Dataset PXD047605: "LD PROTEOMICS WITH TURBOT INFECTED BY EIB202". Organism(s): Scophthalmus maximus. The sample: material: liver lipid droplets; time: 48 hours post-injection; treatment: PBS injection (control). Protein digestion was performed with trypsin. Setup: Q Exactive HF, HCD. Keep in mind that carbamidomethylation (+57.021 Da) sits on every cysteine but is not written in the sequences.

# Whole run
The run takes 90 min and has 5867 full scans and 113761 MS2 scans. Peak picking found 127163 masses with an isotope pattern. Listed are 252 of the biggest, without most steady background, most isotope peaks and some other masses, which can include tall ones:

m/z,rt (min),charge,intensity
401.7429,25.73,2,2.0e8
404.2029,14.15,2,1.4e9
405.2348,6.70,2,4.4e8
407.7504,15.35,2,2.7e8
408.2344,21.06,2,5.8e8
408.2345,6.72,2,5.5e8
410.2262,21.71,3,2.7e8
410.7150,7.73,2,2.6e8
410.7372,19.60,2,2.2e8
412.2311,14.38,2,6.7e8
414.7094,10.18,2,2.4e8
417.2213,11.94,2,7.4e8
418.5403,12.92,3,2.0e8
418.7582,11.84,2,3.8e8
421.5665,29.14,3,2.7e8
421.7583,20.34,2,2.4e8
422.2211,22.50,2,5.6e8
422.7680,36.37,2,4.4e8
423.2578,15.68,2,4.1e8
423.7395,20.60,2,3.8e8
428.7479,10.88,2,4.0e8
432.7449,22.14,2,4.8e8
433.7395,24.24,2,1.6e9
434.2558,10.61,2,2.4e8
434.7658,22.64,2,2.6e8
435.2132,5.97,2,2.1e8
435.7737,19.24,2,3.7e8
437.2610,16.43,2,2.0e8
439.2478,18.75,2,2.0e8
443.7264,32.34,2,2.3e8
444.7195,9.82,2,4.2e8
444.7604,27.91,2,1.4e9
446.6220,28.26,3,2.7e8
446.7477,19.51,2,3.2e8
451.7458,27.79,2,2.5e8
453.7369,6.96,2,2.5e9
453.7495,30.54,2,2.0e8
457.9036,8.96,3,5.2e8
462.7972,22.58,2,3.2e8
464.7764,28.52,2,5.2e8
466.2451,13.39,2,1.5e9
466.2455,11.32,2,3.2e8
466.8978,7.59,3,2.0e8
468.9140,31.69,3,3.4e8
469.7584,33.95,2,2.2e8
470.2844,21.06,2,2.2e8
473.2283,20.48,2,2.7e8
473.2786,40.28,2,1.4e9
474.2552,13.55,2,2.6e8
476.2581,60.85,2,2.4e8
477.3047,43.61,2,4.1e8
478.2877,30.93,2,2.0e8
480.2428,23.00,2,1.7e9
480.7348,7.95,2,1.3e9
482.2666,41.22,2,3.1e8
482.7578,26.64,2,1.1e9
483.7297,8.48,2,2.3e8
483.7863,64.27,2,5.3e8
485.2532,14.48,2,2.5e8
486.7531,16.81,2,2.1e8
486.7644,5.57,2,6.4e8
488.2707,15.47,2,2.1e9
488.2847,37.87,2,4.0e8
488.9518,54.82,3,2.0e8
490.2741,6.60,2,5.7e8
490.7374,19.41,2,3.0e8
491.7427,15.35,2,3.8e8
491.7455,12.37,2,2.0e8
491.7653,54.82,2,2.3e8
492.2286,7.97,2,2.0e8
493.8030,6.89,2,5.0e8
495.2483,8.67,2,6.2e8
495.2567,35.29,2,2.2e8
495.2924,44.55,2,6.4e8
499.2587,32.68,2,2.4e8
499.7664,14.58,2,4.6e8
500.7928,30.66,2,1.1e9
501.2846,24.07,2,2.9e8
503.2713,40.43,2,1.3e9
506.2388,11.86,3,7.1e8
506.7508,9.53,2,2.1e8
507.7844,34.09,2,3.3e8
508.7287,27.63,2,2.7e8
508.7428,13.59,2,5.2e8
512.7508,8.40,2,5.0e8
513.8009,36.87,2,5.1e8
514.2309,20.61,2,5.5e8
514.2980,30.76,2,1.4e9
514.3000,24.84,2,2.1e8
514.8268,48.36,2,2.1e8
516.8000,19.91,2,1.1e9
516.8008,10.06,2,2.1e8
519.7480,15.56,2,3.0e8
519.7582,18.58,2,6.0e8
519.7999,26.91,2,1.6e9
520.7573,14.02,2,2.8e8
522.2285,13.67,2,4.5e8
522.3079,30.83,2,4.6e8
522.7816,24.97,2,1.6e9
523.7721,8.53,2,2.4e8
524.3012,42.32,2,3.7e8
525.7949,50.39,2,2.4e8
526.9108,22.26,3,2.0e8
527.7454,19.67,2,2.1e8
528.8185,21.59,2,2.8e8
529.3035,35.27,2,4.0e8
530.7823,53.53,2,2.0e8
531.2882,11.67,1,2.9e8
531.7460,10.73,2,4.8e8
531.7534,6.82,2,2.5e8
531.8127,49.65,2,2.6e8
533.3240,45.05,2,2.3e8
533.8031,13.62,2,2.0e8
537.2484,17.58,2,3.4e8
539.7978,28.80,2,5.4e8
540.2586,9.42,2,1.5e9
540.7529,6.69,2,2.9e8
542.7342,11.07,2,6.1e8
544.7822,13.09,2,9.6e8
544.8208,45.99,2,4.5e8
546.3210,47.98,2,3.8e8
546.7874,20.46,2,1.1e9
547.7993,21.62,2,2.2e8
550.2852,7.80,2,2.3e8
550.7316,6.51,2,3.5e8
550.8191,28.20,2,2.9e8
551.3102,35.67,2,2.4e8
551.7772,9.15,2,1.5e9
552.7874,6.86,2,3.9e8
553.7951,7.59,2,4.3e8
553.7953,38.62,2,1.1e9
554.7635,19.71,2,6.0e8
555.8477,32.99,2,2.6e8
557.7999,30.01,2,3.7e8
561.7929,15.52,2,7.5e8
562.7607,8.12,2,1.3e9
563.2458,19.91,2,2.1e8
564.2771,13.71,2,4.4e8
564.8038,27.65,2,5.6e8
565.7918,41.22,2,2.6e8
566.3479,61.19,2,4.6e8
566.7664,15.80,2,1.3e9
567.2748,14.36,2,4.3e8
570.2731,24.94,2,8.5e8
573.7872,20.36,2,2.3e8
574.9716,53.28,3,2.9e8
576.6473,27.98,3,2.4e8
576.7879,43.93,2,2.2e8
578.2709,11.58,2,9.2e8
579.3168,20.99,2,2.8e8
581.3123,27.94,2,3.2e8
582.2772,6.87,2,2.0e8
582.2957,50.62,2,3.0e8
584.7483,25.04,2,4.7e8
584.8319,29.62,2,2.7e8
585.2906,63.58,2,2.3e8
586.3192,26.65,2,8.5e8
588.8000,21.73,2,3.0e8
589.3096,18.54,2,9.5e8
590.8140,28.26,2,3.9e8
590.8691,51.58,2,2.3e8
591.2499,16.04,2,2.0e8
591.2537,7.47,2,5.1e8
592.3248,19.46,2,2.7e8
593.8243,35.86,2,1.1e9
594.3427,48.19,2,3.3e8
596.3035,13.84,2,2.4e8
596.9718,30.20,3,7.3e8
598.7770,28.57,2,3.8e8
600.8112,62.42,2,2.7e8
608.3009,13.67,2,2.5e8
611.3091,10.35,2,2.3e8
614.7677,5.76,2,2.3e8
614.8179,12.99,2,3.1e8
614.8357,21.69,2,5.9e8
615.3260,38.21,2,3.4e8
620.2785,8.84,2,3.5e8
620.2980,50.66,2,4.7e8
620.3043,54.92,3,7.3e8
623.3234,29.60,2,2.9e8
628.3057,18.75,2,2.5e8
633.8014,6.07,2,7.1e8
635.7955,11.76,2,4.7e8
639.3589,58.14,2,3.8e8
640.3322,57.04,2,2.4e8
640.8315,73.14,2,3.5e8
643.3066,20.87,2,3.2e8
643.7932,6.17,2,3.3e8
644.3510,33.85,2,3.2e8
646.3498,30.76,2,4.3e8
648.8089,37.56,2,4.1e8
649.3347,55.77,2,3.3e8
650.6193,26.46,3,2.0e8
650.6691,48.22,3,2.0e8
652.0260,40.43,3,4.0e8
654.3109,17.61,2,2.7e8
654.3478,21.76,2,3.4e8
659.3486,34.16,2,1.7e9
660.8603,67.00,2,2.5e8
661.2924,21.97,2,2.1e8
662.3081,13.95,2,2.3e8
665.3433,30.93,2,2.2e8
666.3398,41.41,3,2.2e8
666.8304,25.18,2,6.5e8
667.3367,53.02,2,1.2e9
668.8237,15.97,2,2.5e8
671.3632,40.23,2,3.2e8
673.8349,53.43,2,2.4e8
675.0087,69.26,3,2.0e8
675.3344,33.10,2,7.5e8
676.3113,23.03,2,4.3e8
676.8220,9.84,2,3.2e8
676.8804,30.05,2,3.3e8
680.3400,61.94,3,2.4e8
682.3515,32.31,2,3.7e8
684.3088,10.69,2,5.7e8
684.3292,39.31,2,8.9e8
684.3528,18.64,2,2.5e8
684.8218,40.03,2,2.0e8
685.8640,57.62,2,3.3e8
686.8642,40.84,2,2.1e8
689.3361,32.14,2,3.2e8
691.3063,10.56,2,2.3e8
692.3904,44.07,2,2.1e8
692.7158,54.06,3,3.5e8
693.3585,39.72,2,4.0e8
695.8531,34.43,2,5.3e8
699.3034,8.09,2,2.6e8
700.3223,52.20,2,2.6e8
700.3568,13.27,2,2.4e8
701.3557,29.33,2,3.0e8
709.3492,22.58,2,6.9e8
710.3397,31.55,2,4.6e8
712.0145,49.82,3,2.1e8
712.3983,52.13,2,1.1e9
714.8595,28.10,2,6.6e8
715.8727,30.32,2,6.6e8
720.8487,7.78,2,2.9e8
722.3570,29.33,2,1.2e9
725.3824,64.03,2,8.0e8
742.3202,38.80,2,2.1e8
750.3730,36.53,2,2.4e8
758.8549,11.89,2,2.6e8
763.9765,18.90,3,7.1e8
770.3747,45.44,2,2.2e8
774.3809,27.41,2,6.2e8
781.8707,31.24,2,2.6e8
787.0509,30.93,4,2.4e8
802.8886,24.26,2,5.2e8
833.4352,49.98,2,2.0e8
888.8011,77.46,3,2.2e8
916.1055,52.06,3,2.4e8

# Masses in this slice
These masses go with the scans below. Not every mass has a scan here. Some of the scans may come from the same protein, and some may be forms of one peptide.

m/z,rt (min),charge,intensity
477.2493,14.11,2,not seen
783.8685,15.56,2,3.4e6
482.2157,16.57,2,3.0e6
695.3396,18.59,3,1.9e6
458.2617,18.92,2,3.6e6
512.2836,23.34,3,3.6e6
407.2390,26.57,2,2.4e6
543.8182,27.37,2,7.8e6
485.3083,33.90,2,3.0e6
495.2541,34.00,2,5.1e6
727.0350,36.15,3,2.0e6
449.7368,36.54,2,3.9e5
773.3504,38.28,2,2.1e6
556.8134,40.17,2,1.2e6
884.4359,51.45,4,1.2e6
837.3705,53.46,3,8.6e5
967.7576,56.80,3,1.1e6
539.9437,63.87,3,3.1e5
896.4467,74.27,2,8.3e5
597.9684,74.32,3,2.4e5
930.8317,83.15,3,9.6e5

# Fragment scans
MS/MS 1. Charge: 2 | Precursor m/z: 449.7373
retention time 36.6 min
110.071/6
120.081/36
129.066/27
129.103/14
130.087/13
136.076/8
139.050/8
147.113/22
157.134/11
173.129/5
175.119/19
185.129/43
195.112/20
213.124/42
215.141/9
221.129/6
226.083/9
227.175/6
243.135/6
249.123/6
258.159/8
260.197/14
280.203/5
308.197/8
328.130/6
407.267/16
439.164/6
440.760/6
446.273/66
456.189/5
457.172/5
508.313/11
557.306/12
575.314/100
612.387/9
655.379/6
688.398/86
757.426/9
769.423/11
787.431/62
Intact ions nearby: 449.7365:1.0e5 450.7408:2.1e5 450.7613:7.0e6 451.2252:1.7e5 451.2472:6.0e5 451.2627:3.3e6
Marked peaks: 147.113: y(1), 260.197: y(2), 407.267: y(3), 508.313: y(4), 655.379: y(5), 769.423: y(6), 129.103: y(1)-H2O, 130.087: y(1)-NH3, 226.083: b(2)-H2O, 120.081: immonium F
Interpretation: ENFTFLK [95%]

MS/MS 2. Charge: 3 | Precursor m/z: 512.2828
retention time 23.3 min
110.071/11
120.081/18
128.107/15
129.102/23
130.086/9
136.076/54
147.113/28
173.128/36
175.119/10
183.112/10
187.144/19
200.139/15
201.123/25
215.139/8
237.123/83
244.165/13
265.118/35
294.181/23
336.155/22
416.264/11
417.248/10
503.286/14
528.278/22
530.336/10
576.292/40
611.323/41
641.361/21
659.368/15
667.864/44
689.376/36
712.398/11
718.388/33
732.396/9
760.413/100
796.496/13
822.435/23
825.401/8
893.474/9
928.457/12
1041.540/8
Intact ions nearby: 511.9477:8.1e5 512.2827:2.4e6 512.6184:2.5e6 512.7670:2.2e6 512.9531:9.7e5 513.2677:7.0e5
Marked peaks: 147.113: y(1), 294.181: y(2), 503.286: y(9)++, 611.323: y(11)++, 667.864: y(12)++, 718.388: y(13)++, 201.123: b(2), 129.102: y(1)-H2O, 130.086: y(1)-NH3, 183.112: b(2)-H2O, 173.128: a(2), 110.071: immonium H, 120.081: immonium F
Interpretation: VTLSEGPHHVAIFK [90%]

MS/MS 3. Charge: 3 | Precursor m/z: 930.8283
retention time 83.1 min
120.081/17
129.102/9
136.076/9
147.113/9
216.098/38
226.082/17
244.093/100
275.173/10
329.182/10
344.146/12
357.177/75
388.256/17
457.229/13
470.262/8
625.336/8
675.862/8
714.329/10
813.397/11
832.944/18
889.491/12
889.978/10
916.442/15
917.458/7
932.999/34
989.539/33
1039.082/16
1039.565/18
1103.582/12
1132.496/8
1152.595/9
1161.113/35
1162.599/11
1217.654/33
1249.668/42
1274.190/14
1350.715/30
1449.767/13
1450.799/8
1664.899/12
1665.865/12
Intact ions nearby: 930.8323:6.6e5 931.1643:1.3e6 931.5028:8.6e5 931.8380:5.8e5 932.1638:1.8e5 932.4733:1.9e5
Marked peaks: 147.113: y(1), 275.173: y(2), 388.256: y(3), 1249.668: y(10), 625.336: y(10)++, 1350.715: y(11), 675.862: y(11)++, 1449.767: y(12), 1664.899: y(14), 832.944: y(14)++, 889.491: y(15)++, 932.999: y(16)++, 989.539: y(17)++, 1039.082: y(18)++, 1103.582: y(19)++, 1161.113: y(20)++, 1217.654: y(21)++, 1274.190: y(22)++, 244.093: b(2), 357.177: b(3), 470.262: b(4), 714.329: b(6), 813.397: b(7), 129.102: y(1)-H2O, 226.082: b(2)-H2O, 216.098: a(2), 329.182: a(3), 344.146: DEV internal, 457.229: LDEV internal
Interpretation: NEILDEVISLSQVTPQHWEAILQK [99%]

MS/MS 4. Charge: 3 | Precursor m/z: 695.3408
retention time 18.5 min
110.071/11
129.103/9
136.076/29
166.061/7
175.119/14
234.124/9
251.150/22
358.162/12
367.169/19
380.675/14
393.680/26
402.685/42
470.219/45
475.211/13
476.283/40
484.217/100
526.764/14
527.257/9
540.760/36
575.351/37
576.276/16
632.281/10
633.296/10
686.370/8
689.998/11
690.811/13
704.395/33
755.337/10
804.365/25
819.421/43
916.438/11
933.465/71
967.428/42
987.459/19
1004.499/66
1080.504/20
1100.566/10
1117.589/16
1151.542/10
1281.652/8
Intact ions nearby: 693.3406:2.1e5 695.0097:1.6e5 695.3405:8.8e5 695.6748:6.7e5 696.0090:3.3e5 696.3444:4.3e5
Marked peaks: 175.119: y(1), 476.283: y(4), 575.351: y(5), 704.395: y(6), 819.421: y(7), 933.465: y(8), 1004.499: y(9), 1117.589: y(10), 251.150: b(2), 632.281: b(5), 367.169: b(6)++, 804.365: b(7), 402.685: b(7)++, 967.428: b(8), 484.217: b(8)++, 1080.504: b(9), 540.760: b(9)++, 1151.542: b(10), 576.276: b(10)++, 633.296: b(11)++, 690.811: b(12)++, 755.337: b(13)++, 916.438: y(8)-NH3, 1100.566: y(10)-NH3, 358.162: b(6)-H2O++, 393.680: b(7)-H2O++, 475.211: b(8)-H2O++, 110.071: immonium H, 136.076: immonium Y
Interpretation: LHEDHTAYLANDEVTTVR [99%]

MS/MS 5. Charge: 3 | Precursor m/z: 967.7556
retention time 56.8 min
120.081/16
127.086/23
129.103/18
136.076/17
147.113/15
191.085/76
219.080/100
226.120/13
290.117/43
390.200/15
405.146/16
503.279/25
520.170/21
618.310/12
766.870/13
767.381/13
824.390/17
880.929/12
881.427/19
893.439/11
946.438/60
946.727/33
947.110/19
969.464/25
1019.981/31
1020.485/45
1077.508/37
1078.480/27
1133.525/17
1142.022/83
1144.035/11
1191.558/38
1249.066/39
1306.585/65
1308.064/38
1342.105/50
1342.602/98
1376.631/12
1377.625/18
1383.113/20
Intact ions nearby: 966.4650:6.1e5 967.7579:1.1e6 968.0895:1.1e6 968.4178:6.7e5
Marked peaks: 147.113: y(1), 390.200: y(3), 503.279: y(4), 618.310: y(5), 893.439: y(7), 1376.631: y(11), 766.870: y(12)++, 824.390: y(13)++, 880.929: y(14)++, 946.438: y(15)++, 1019.981: y(16)++, 1077.508: y(17)++, 1142.022: y(18)++, 1191.558: y(19)++, 1249.066: y(20)++, 1306.585: y(21)++, 1342.105: y(22)++, 1377.625: y(23)++, 219.080: b(2), 290.117: b(3), 405.146: b(4), 520.170: b(5), 129.103: y(1)-H2O, 1133.525: y(9)-NH3, 226.120: b(3)-CH4SO, 191.085: a(2), 120.081: immonium F, 881.427: y(14)++ isotope, 1020.485: y(16)++ isotope, 1342.602: y(22)++ isotope
Interpretation: M[+15.9949]AADDVEDFMIDRPEQEFQDLNEK [99%]

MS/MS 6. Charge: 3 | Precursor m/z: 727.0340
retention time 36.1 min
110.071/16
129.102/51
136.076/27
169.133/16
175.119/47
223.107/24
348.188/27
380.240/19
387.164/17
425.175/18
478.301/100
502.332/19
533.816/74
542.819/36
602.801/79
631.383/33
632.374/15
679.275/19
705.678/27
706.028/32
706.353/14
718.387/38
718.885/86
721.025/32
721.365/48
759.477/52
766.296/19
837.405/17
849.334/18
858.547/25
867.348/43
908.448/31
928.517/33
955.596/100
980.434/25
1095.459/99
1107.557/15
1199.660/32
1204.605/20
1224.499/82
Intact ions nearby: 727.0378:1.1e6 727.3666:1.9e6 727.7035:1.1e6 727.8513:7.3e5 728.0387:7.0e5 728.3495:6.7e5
Marked peaks: 175.119: y(1), 502.332: y(4), 631.383: y(5), 759.477: y(6), 380.240: y(6)++, 858.547: y(7), 955.596: y(8), 478.301: y(8)++, 542.819: y(9)++, 1199.660: y(10), 387.164: b(3), 679.275: b(5), 766.296: b(6), 867.348: b(7), 980.434: b(8), 1095.459: b(9), 1224.499: b(10), 533.816: y(9)-H2O++, 849.334: b(7)-H2O, 425.175: b(7)-H2O++, 721.025: precursor-H2O+++, 721.365: precursor-NH3+++, 136.076: immonium Y
Interpretation: RDDEYSTLDEPVKETILR [99%]

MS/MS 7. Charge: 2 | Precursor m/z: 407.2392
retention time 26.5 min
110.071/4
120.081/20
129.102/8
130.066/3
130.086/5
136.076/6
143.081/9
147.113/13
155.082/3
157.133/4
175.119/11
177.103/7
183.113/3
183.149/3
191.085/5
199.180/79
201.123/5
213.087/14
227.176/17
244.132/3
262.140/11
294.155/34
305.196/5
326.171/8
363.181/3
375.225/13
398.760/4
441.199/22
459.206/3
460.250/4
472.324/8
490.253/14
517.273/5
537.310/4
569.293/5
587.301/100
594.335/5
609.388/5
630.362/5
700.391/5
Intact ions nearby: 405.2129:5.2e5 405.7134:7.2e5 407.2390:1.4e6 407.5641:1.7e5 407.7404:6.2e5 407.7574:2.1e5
Marked peaks: 147.113: y(1), 262.140: y(2), 375.225: y(3), 490.253: y(4), 587.301: y(5), 294.155: y(5)++, 700.391: y(6), 227.176: b(2), 129.102: y(1)-H2O, 130.086: y(1)-NH3, 244.132: y(2)-H2O, 569.293: y(5)-H2O, 199.180: a(2), 213.087: PD internal, 326.171: LPD internal, 441.199: PDLD internal
Interpretation: LLPDLDK [98%]

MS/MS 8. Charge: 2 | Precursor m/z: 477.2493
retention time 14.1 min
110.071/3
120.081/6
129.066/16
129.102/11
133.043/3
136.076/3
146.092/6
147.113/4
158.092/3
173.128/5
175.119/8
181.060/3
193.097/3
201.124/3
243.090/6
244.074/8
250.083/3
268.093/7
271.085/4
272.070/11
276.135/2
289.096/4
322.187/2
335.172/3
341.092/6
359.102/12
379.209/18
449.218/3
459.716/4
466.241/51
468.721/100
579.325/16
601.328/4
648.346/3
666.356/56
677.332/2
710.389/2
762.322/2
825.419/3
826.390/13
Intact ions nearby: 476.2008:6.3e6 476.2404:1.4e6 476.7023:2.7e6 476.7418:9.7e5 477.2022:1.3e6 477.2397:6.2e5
Marked peaks: none made
Interpretation: none found
Some peaks fit a peptide that may have been co-isolated: QCSLSGFR, charge 2, m/z 477.73; its peaks: 175.119: y(1), 289.096: b(2), 322.187: y(2), 379.209: y(3), 466.241: y(4), 579.325: y(5), 666.356: y(6), 826.390: y(7)

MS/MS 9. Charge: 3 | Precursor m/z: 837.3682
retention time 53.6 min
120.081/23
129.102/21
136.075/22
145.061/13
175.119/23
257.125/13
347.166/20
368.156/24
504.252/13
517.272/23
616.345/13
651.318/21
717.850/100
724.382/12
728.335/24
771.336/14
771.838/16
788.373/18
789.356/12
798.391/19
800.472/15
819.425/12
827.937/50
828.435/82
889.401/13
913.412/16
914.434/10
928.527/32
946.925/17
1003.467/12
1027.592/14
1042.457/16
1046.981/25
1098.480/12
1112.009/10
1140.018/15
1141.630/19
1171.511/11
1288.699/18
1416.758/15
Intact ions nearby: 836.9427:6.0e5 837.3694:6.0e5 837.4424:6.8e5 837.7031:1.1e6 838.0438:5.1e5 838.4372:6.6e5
Marked peaks: 175.119: y(1), 504.252: y(4), 651.318: y(5), 798.391: y(6), 913.412: y(7), 1042.457: y(8), 1171.511: y(9), 789.356: y(12)++, 889.401: y(14)++, 946.925: y(15)++, 1003.467: y(16)++, 1046.981: y(17)++, 1140.018: y(19)++, 145.061: b(2), 120.081: immonium F, 136.075: immonium Y
Interpretation: GSSGESIDSIKDYEEDFFQNSR [99%]
Likely interfering peptide: QQQFNVQALVAVGDR, charge 2, m/z 836.94; its peaks: 257.125: b(2), 347.166: y(3), 517.272: y(5), 616.345: y(6), 928.527: y(9), 1027.592: y(10), 1141.630: y(11), 1288.699: y(12), 1416.758: y(13)

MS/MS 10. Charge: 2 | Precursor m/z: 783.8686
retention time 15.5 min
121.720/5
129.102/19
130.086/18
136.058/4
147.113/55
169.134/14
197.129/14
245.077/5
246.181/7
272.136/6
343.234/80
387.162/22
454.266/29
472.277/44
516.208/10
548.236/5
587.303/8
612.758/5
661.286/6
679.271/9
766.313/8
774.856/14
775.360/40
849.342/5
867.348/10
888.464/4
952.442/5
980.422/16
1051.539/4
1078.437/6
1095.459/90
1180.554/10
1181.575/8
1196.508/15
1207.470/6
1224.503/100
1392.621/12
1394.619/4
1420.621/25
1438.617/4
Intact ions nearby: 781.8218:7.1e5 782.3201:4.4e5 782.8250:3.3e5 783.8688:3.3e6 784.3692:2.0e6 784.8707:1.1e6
Against scan 6, this peptide measures about 612.36 Da lighter. Recurring here: scan 6's b(3), b(5), b(7), b(8), b(9) and b(10). Shifted by that mass: that scan's y(8) to 343.234 (y(3) here), y(10) to 587.303 (y(5) here).
Marked peaks: 147.113: y(1), 246.181: y(2), 343.234: y(3), 472.277: y(4), 587.303: y(5), 888.464: y(8), 1051.539: y(9), 272.136: b(2), 387.162: b(3), 516.208: b(4), 679.271: b(5), 867.348: b(7), 980.422: b(8), 1095.459: b(9), 548.236: b(9)++, 1224.503: b(10), 612.758: b(10)++, 661.286: b(11)++, 1420.621: b(12), 129.102: y(1)-H2O, 130.086: y(1)-NH3, 454.266: y(4)-H2O, 1392.621: y(12)-H2O, 849.342: b(7)-H2O, 1078.437: b(9)-NH3, 1207.470: b(10)-NH3, 952.442: a(8), 1196.508: a(10), 774.856: precursor-H2O++, 775.360: precursor-NH3++, 169.134: PV-CO internal, 197.129: PV internal, 245.077: DE internal
Interpretation: RDDEYSTLDEPVK [99%]

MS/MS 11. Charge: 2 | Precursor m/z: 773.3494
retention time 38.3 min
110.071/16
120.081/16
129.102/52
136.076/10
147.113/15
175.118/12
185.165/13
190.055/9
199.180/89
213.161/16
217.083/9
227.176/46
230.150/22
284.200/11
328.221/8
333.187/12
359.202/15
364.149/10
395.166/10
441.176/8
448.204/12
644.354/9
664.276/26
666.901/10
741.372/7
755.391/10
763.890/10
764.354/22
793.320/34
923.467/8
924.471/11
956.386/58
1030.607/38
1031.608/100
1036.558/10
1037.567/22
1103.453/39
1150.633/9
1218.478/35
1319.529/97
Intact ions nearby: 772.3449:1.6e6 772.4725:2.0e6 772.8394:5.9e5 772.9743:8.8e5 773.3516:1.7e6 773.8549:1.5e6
Marked peaks: 147.113: y(1), 448.204: y(4), 664.276: y(6), 793.320: y(7), 956.386: y(8), 1103.453: y(9), 1218.478: y(10), 1319.529: y(11), 227.176: b(2), 328.221: b(3), 129.102: y(1)-H2O, 199.180: a(2), 764.354: precursor-H2O++, 217.083: TD internal, 364.149: TDF internal, 120.081: immonium F, 136.076: immonium Y
Interpretation: LLTDFYESEDADK [99%]

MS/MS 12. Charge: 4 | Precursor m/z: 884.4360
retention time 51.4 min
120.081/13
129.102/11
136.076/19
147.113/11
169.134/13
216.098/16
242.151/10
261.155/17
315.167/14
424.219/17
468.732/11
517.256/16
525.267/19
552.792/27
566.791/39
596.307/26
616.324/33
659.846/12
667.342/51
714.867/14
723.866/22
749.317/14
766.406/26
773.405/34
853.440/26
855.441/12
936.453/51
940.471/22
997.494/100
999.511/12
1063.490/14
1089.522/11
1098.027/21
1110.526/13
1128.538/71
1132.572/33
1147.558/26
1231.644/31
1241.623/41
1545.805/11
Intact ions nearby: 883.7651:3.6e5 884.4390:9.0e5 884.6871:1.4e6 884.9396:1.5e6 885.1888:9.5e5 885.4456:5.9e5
Marked peaks: 147.113: y(1), 261.155: y(3), 424.219: y(4), 525.267: y(5), 596.307: y(6), 667.342: y(7), 766.406: y(8), 853.440: y(9), 940.471: y(10), 997.494: y(11), 1128.538: y(12), 1241.623: y(13), 242.151: b(2), 936.453: b(8), 468.732: b(8)++, 517.256: b(9)++, 1132.572: b(10), 566.791: b(10)++, 1231.644: b(11), 616.324: b(11)++, 659.846: b(12)++, 723.866: b(13)++, 1545.805: b(14), 773.405: b(14)++, 1098.027: b(20)++, 1147.558: b(21)++, 129.102: y(1)-H2O, 1110.526: y(12)-H2O, 714.867: b(13)-H2O++, 1089.522: b(20)-NH3++, 216.098: SQ internal, 315.167: VSQ internal, 136.076: immonium Y
Interpretation: IQNIHSDQPVVSQVYADDGQVIMGSSVAATYGGK [99%]

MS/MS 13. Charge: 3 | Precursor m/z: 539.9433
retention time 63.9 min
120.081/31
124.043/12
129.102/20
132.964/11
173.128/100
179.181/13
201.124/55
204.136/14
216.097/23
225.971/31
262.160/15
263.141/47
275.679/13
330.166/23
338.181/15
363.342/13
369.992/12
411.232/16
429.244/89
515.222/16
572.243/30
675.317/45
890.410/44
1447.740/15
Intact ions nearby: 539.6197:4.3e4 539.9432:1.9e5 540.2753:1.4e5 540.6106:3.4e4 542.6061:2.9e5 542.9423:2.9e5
Marked peaks: 204.136: y(2), 429.244: y(4), 675.317: y(6), 890.410: y(8), 201.124: b(2), 129.102: y(1)-H2O, 173.128: a(2), 216.097: SQ internal, 330.166: TDL internal
Interpretation: SIVTDLVSQMDPQGK [90%]

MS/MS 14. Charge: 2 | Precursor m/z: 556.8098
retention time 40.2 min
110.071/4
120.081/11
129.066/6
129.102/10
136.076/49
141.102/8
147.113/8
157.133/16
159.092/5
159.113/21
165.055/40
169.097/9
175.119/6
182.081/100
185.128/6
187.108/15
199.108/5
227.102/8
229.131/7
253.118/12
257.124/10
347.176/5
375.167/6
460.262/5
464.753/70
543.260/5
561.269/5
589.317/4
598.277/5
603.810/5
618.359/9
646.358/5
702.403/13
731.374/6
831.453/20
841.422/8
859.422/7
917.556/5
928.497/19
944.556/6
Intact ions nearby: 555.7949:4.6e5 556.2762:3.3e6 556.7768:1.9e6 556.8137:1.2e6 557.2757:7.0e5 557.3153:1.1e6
Marked peaks: 147.113: y(1), 589.317: y(5), 702.403: y(6), 831.453: y(7), 928.497: y(8), 464.753: y(8)++, 185.128: b(2), 129.102: y(1)-H2O, 157.133: a(2)
Interpretation: ALPEIEEIAK [90%]

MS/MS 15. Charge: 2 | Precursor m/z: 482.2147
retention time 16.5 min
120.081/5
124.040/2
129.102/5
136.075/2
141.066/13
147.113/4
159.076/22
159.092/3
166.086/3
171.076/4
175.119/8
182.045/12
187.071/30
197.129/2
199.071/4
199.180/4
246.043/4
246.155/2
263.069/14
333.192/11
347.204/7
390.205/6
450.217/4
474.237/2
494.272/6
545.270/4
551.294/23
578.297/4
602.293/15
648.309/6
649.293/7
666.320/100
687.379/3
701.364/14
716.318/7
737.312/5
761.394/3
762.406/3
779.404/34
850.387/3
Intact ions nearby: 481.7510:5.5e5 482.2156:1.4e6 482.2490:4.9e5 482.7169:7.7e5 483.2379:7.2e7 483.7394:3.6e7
Marked peaks: 147.113: y(1), 333.192: y(2), 545.270: y(4), 602.293: y(5), 701.364: y(6), 263.069: b(2), 129.102: y(1)-H2O, 199.071: b(2)-CH4SO, 450.217: precursor-CH4SO++, 159.092: immonium W
Interpretation: DM[+15.9949]VGPDWK [99%]

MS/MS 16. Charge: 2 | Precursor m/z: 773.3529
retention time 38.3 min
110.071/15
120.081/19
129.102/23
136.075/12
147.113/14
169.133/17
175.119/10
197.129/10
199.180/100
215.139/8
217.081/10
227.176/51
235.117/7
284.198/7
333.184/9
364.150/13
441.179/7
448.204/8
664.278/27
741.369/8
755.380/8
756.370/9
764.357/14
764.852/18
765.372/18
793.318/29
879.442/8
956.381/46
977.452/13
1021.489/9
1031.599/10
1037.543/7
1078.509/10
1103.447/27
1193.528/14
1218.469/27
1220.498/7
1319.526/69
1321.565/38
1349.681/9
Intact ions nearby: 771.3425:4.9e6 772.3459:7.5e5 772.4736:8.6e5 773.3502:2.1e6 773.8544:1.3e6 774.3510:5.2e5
The same precursor as scan 11 and at about the same time. The peaks in common include that scan's y(1), y(4), y(6), y(7), y(8), y(9), y(10) and y(11).
Marked peaks: 147.113: y(1), 448.204: y(4), 664.278: y(6), 793.318: y(7), 956.381: y(8), 1103.447: y(9), 1218.469: y(10), 1319.526: y(11), 227.176: b(2), 129.102: y(1)-H2O, 199.180: a(2), 764.357: precursor-H2O++, 197.129: LT-H2O internal, 215.139: LT internal, 217.081: TD internal, 364.150: TDF internal, 120.081: immonium F, 136.075: immonium Y
Interpretation: LLTDFYESEDADK [99%]

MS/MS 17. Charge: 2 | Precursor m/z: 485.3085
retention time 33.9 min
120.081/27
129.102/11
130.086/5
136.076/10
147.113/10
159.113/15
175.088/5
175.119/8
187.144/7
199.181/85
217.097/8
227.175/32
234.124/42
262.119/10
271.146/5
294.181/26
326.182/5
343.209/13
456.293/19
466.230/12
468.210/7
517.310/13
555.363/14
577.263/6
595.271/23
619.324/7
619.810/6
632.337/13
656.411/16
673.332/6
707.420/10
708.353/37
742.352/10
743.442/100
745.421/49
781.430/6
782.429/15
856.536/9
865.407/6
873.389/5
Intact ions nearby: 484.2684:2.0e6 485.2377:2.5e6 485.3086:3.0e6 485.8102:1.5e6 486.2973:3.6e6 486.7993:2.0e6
Marked peaks: 175.119: y(1), 343.209: y(3), 456.293: y(4), 555.363: y(5), 656.411: y(6), 743.442: y(7), 227.175: b(2), 326.182: y(3)-NH3, 199.181: a(2)
Interpretation: LLSTVLPAR [99%]

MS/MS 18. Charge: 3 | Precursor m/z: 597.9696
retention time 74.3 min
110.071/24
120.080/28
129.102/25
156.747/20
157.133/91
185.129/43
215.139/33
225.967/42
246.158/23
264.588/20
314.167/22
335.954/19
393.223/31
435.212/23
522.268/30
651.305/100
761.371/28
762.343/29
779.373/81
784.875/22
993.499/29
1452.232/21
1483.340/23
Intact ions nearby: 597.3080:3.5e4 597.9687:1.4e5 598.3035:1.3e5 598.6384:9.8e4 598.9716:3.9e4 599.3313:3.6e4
Marked peaks: 246.158: y(2), 393.223: y(3), 522.268: y(4), 651.305: y(5), 779.373: y(6), 993.499: y(8), 185.129: b(2), 314.167: b(3), 761.371: y(6)-H2O, 762.343: y(6)-NH3, 157.133: a(2), 215.139: TL internal, 120.080: immonium F
Interpretation: ALEVAWETLQEEFAR [99%]

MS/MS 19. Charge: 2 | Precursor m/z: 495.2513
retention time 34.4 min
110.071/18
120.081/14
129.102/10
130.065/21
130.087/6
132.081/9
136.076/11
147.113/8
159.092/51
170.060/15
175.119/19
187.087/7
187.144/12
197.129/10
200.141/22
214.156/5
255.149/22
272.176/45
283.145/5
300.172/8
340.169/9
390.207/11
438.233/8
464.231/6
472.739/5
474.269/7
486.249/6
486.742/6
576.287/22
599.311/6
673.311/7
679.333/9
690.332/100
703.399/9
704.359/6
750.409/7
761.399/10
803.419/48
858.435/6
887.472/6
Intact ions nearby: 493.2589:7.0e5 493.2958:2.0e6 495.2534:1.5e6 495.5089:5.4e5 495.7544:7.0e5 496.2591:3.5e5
Marked peaks: 175.119: y(1), 390.207: y(3), 576.287: y(4), 690.332: y(5), 803.419: y(6), 300.172: b(2), 673.311: y(5)-NH3, 272.176: a(2), 486.249: precursor-H2O++, 486.742: precursor-NH3++, 159.092: immonium W
Interpretation: WLNWTNR [99%]

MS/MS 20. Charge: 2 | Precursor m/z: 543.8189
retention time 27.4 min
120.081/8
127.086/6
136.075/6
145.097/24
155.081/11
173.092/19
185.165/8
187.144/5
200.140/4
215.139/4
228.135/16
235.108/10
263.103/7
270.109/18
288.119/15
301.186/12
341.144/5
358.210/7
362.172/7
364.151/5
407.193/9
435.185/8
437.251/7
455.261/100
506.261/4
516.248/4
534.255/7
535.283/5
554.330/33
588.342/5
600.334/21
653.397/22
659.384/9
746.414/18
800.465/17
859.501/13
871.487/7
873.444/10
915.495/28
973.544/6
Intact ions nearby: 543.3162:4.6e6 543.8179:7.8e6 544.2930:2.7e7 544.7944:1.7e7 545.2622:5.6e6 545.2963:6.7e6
Marked peaks: 588.342: y(5), 659.384: y(6), 746.414: y(7), 859.501: y(8), 973.544: y(9), 228.135: b(2), 200.140: a(2)
Interpretation: INLSAAQTLR [90%]
Likely interfering peptide: ATDFVVPGPGK, charge 2, m/z 544.29; its peaks: 173.092: b(2), 288.119: b(3), 301.186: y(3), 358.210: y(4), 435.185: b(4), 455.261: y(5), 534.255: b(5), 554.330: y(6), 653.397: y(7), 800.465: y(8), 915.495: y(9)

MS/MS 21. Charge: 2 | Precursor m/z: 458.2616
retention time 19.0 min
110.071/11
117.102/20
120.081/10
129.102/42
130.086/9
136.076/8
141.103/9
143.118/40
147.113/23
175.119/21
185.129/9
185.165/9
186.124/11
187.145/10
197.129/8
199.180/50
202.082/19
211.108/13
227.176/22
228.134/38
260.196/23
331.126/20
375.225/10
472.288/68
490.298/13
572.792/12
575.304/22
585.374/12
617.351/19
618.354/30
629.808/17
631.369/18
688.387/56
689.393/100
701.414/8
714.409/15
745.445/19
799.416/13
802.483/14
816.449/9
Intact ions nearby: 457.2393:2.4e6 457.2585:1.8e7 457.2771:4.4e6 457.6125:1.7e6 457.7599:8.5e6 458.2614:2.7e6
Marked peaks: 147.113: y(1), 260.196: y(2), 375.225: y(3), 575.304: y(5), 688.387: y(6), 816.449: y(7), 228.134: b(2), 129.102: y(1)-H2O, 130.086: y(1)-NH3, 799.416: y(7)-NH3, 211.108: b(2)-NH3
Interpretation: VQLAEDLK [99%]
Likely interfering peptide: LLAQTTLR, charge 2, m/z 458.28; its peaks: 175.119: y(1), 227.176: b(2), 490.298: y(4), 618.354: y(5), 689.393: y(6), 802.483: y(7)

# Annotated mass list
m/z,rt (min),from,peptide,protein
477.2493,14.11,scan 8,unlabelled,-
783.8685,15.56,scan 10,RDDEYSTLDEPVK,yipf6
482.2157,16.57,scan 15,DM[+15.9949]VGPDWK,"Dynamin-like GTPase OPA1, mitochondrial (A0A2U9C494)"
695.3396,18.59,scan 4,LHEDHTAYLANDEVTTVR,"Dynamin-like GTPase OPA1, mitochondrial (A0A2U9C494)"
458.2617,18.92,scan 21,VQLAEDLK,"Dynamin-like GTPase OPA1, mitochondrial (A0A2U9C494)"
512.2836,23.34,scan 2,VTLSEGPHHVAIFK,"Dynamin-like GTPase OPA1, mitochondrial (A0A2U9C494)"
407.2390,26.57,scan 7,LLPDLDK,"Dynamin-like GTPase OPA1, mitochondrial (A0A2U9C494)"
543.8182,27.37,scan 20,INLSAAQTLR,Programmed cell death 10b (A0A2U9CIF5)
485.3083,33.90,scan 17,LLSTVLPAR,AGPAT5
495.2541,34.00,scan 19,WLNWTNR,"Dynamin-like GTPase OPA1, mitochondrial (A0A2U9C494)"
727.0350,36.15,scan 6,RDDEYSTLDEPVKETILR,yipf6
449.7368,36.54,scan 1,ENFTFLK,"Dynamin-like GTPase OPA1, mitochondrial (A0A2U9C494)"
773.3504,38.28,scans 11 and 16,LLTDFYESEDADK,AGPAT5
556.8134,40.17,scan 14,ALPEIEEIAK,"Dynamin-like GTPase OPA1, mitochondrial (A0A2U9C494)"
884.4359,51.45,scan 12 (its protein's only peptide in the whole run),IQNIHSDQPVVSQVYADDGQVIMGSSVAATYGGK,Paraoxonase (A0A8D2ZEA4) (rests on one peptide)
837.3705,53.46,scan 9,GSSGESIDSIKDYEEDFFQNSR,"Dynamin-like GTPase OPA1, mitochondrial (A0A2U9C494)"
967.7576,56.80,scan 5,M[+15.9949]AADDVEDFMIDRPEQEFQDLNEK,Programmed cell death 10b (A0A2U9CIF5)
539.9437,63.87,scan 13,SIVTDLVSQMDPQGK,"Dynamin-like GTPase OPA1, mitochondrial (A0A2U9C494)"
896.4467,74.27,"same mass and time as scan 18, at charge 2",ALEVAWETLQEEFAR,"Dynamin-like GTPase OPA1, mitochondrial (A0A2U9C494)"
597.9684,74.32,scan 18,ALEVAWETLQEEFAR,"Dynamin-like GTPase OPA1, mitochondrial (A0A2U9C494)"
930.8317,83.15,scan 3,NEILDEVISLSQVTPQHWEAILQK,"Dynamin-like GTPase OPA1, mitochondrial (A0A2U9C494)"

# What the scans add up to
- Scans 1, 2, 3, 4, 7, 9, 13, 14, 15, 18, 19 and 21: 12 peptides of Dynamin-like GTPase OPA1, mitochondrial (SMAX5B_022276, A0A2U9C494). These scans cover residues 156-172, 175-181, 335-348, 452-466, 512-533, 605-628, 675-689, 771-778, 781-787, 807-824 and 939-946 of its 966 residues.
- Scans 5 and 20: 2 peptides of Programmed cell death 10b (LOC118286357, A0A2U9CIF5). These scans cover residues 34-43 and 81-104 of its 210 residues.
- Scans 6 and 10: 2 peptides of Protein YIPF (yipf6, A0A6A4TGA1). These scans cover residues 36-53 of its 226 residues.
- Scans 11, 16 and 17: 2 peptides of 1-acylglycerol-3-phosphate O-acyltransferase 5 (AGPAT5, A0A2U9CDD9). These scans cover residues 37-45 and 292-304 of its 365 residues.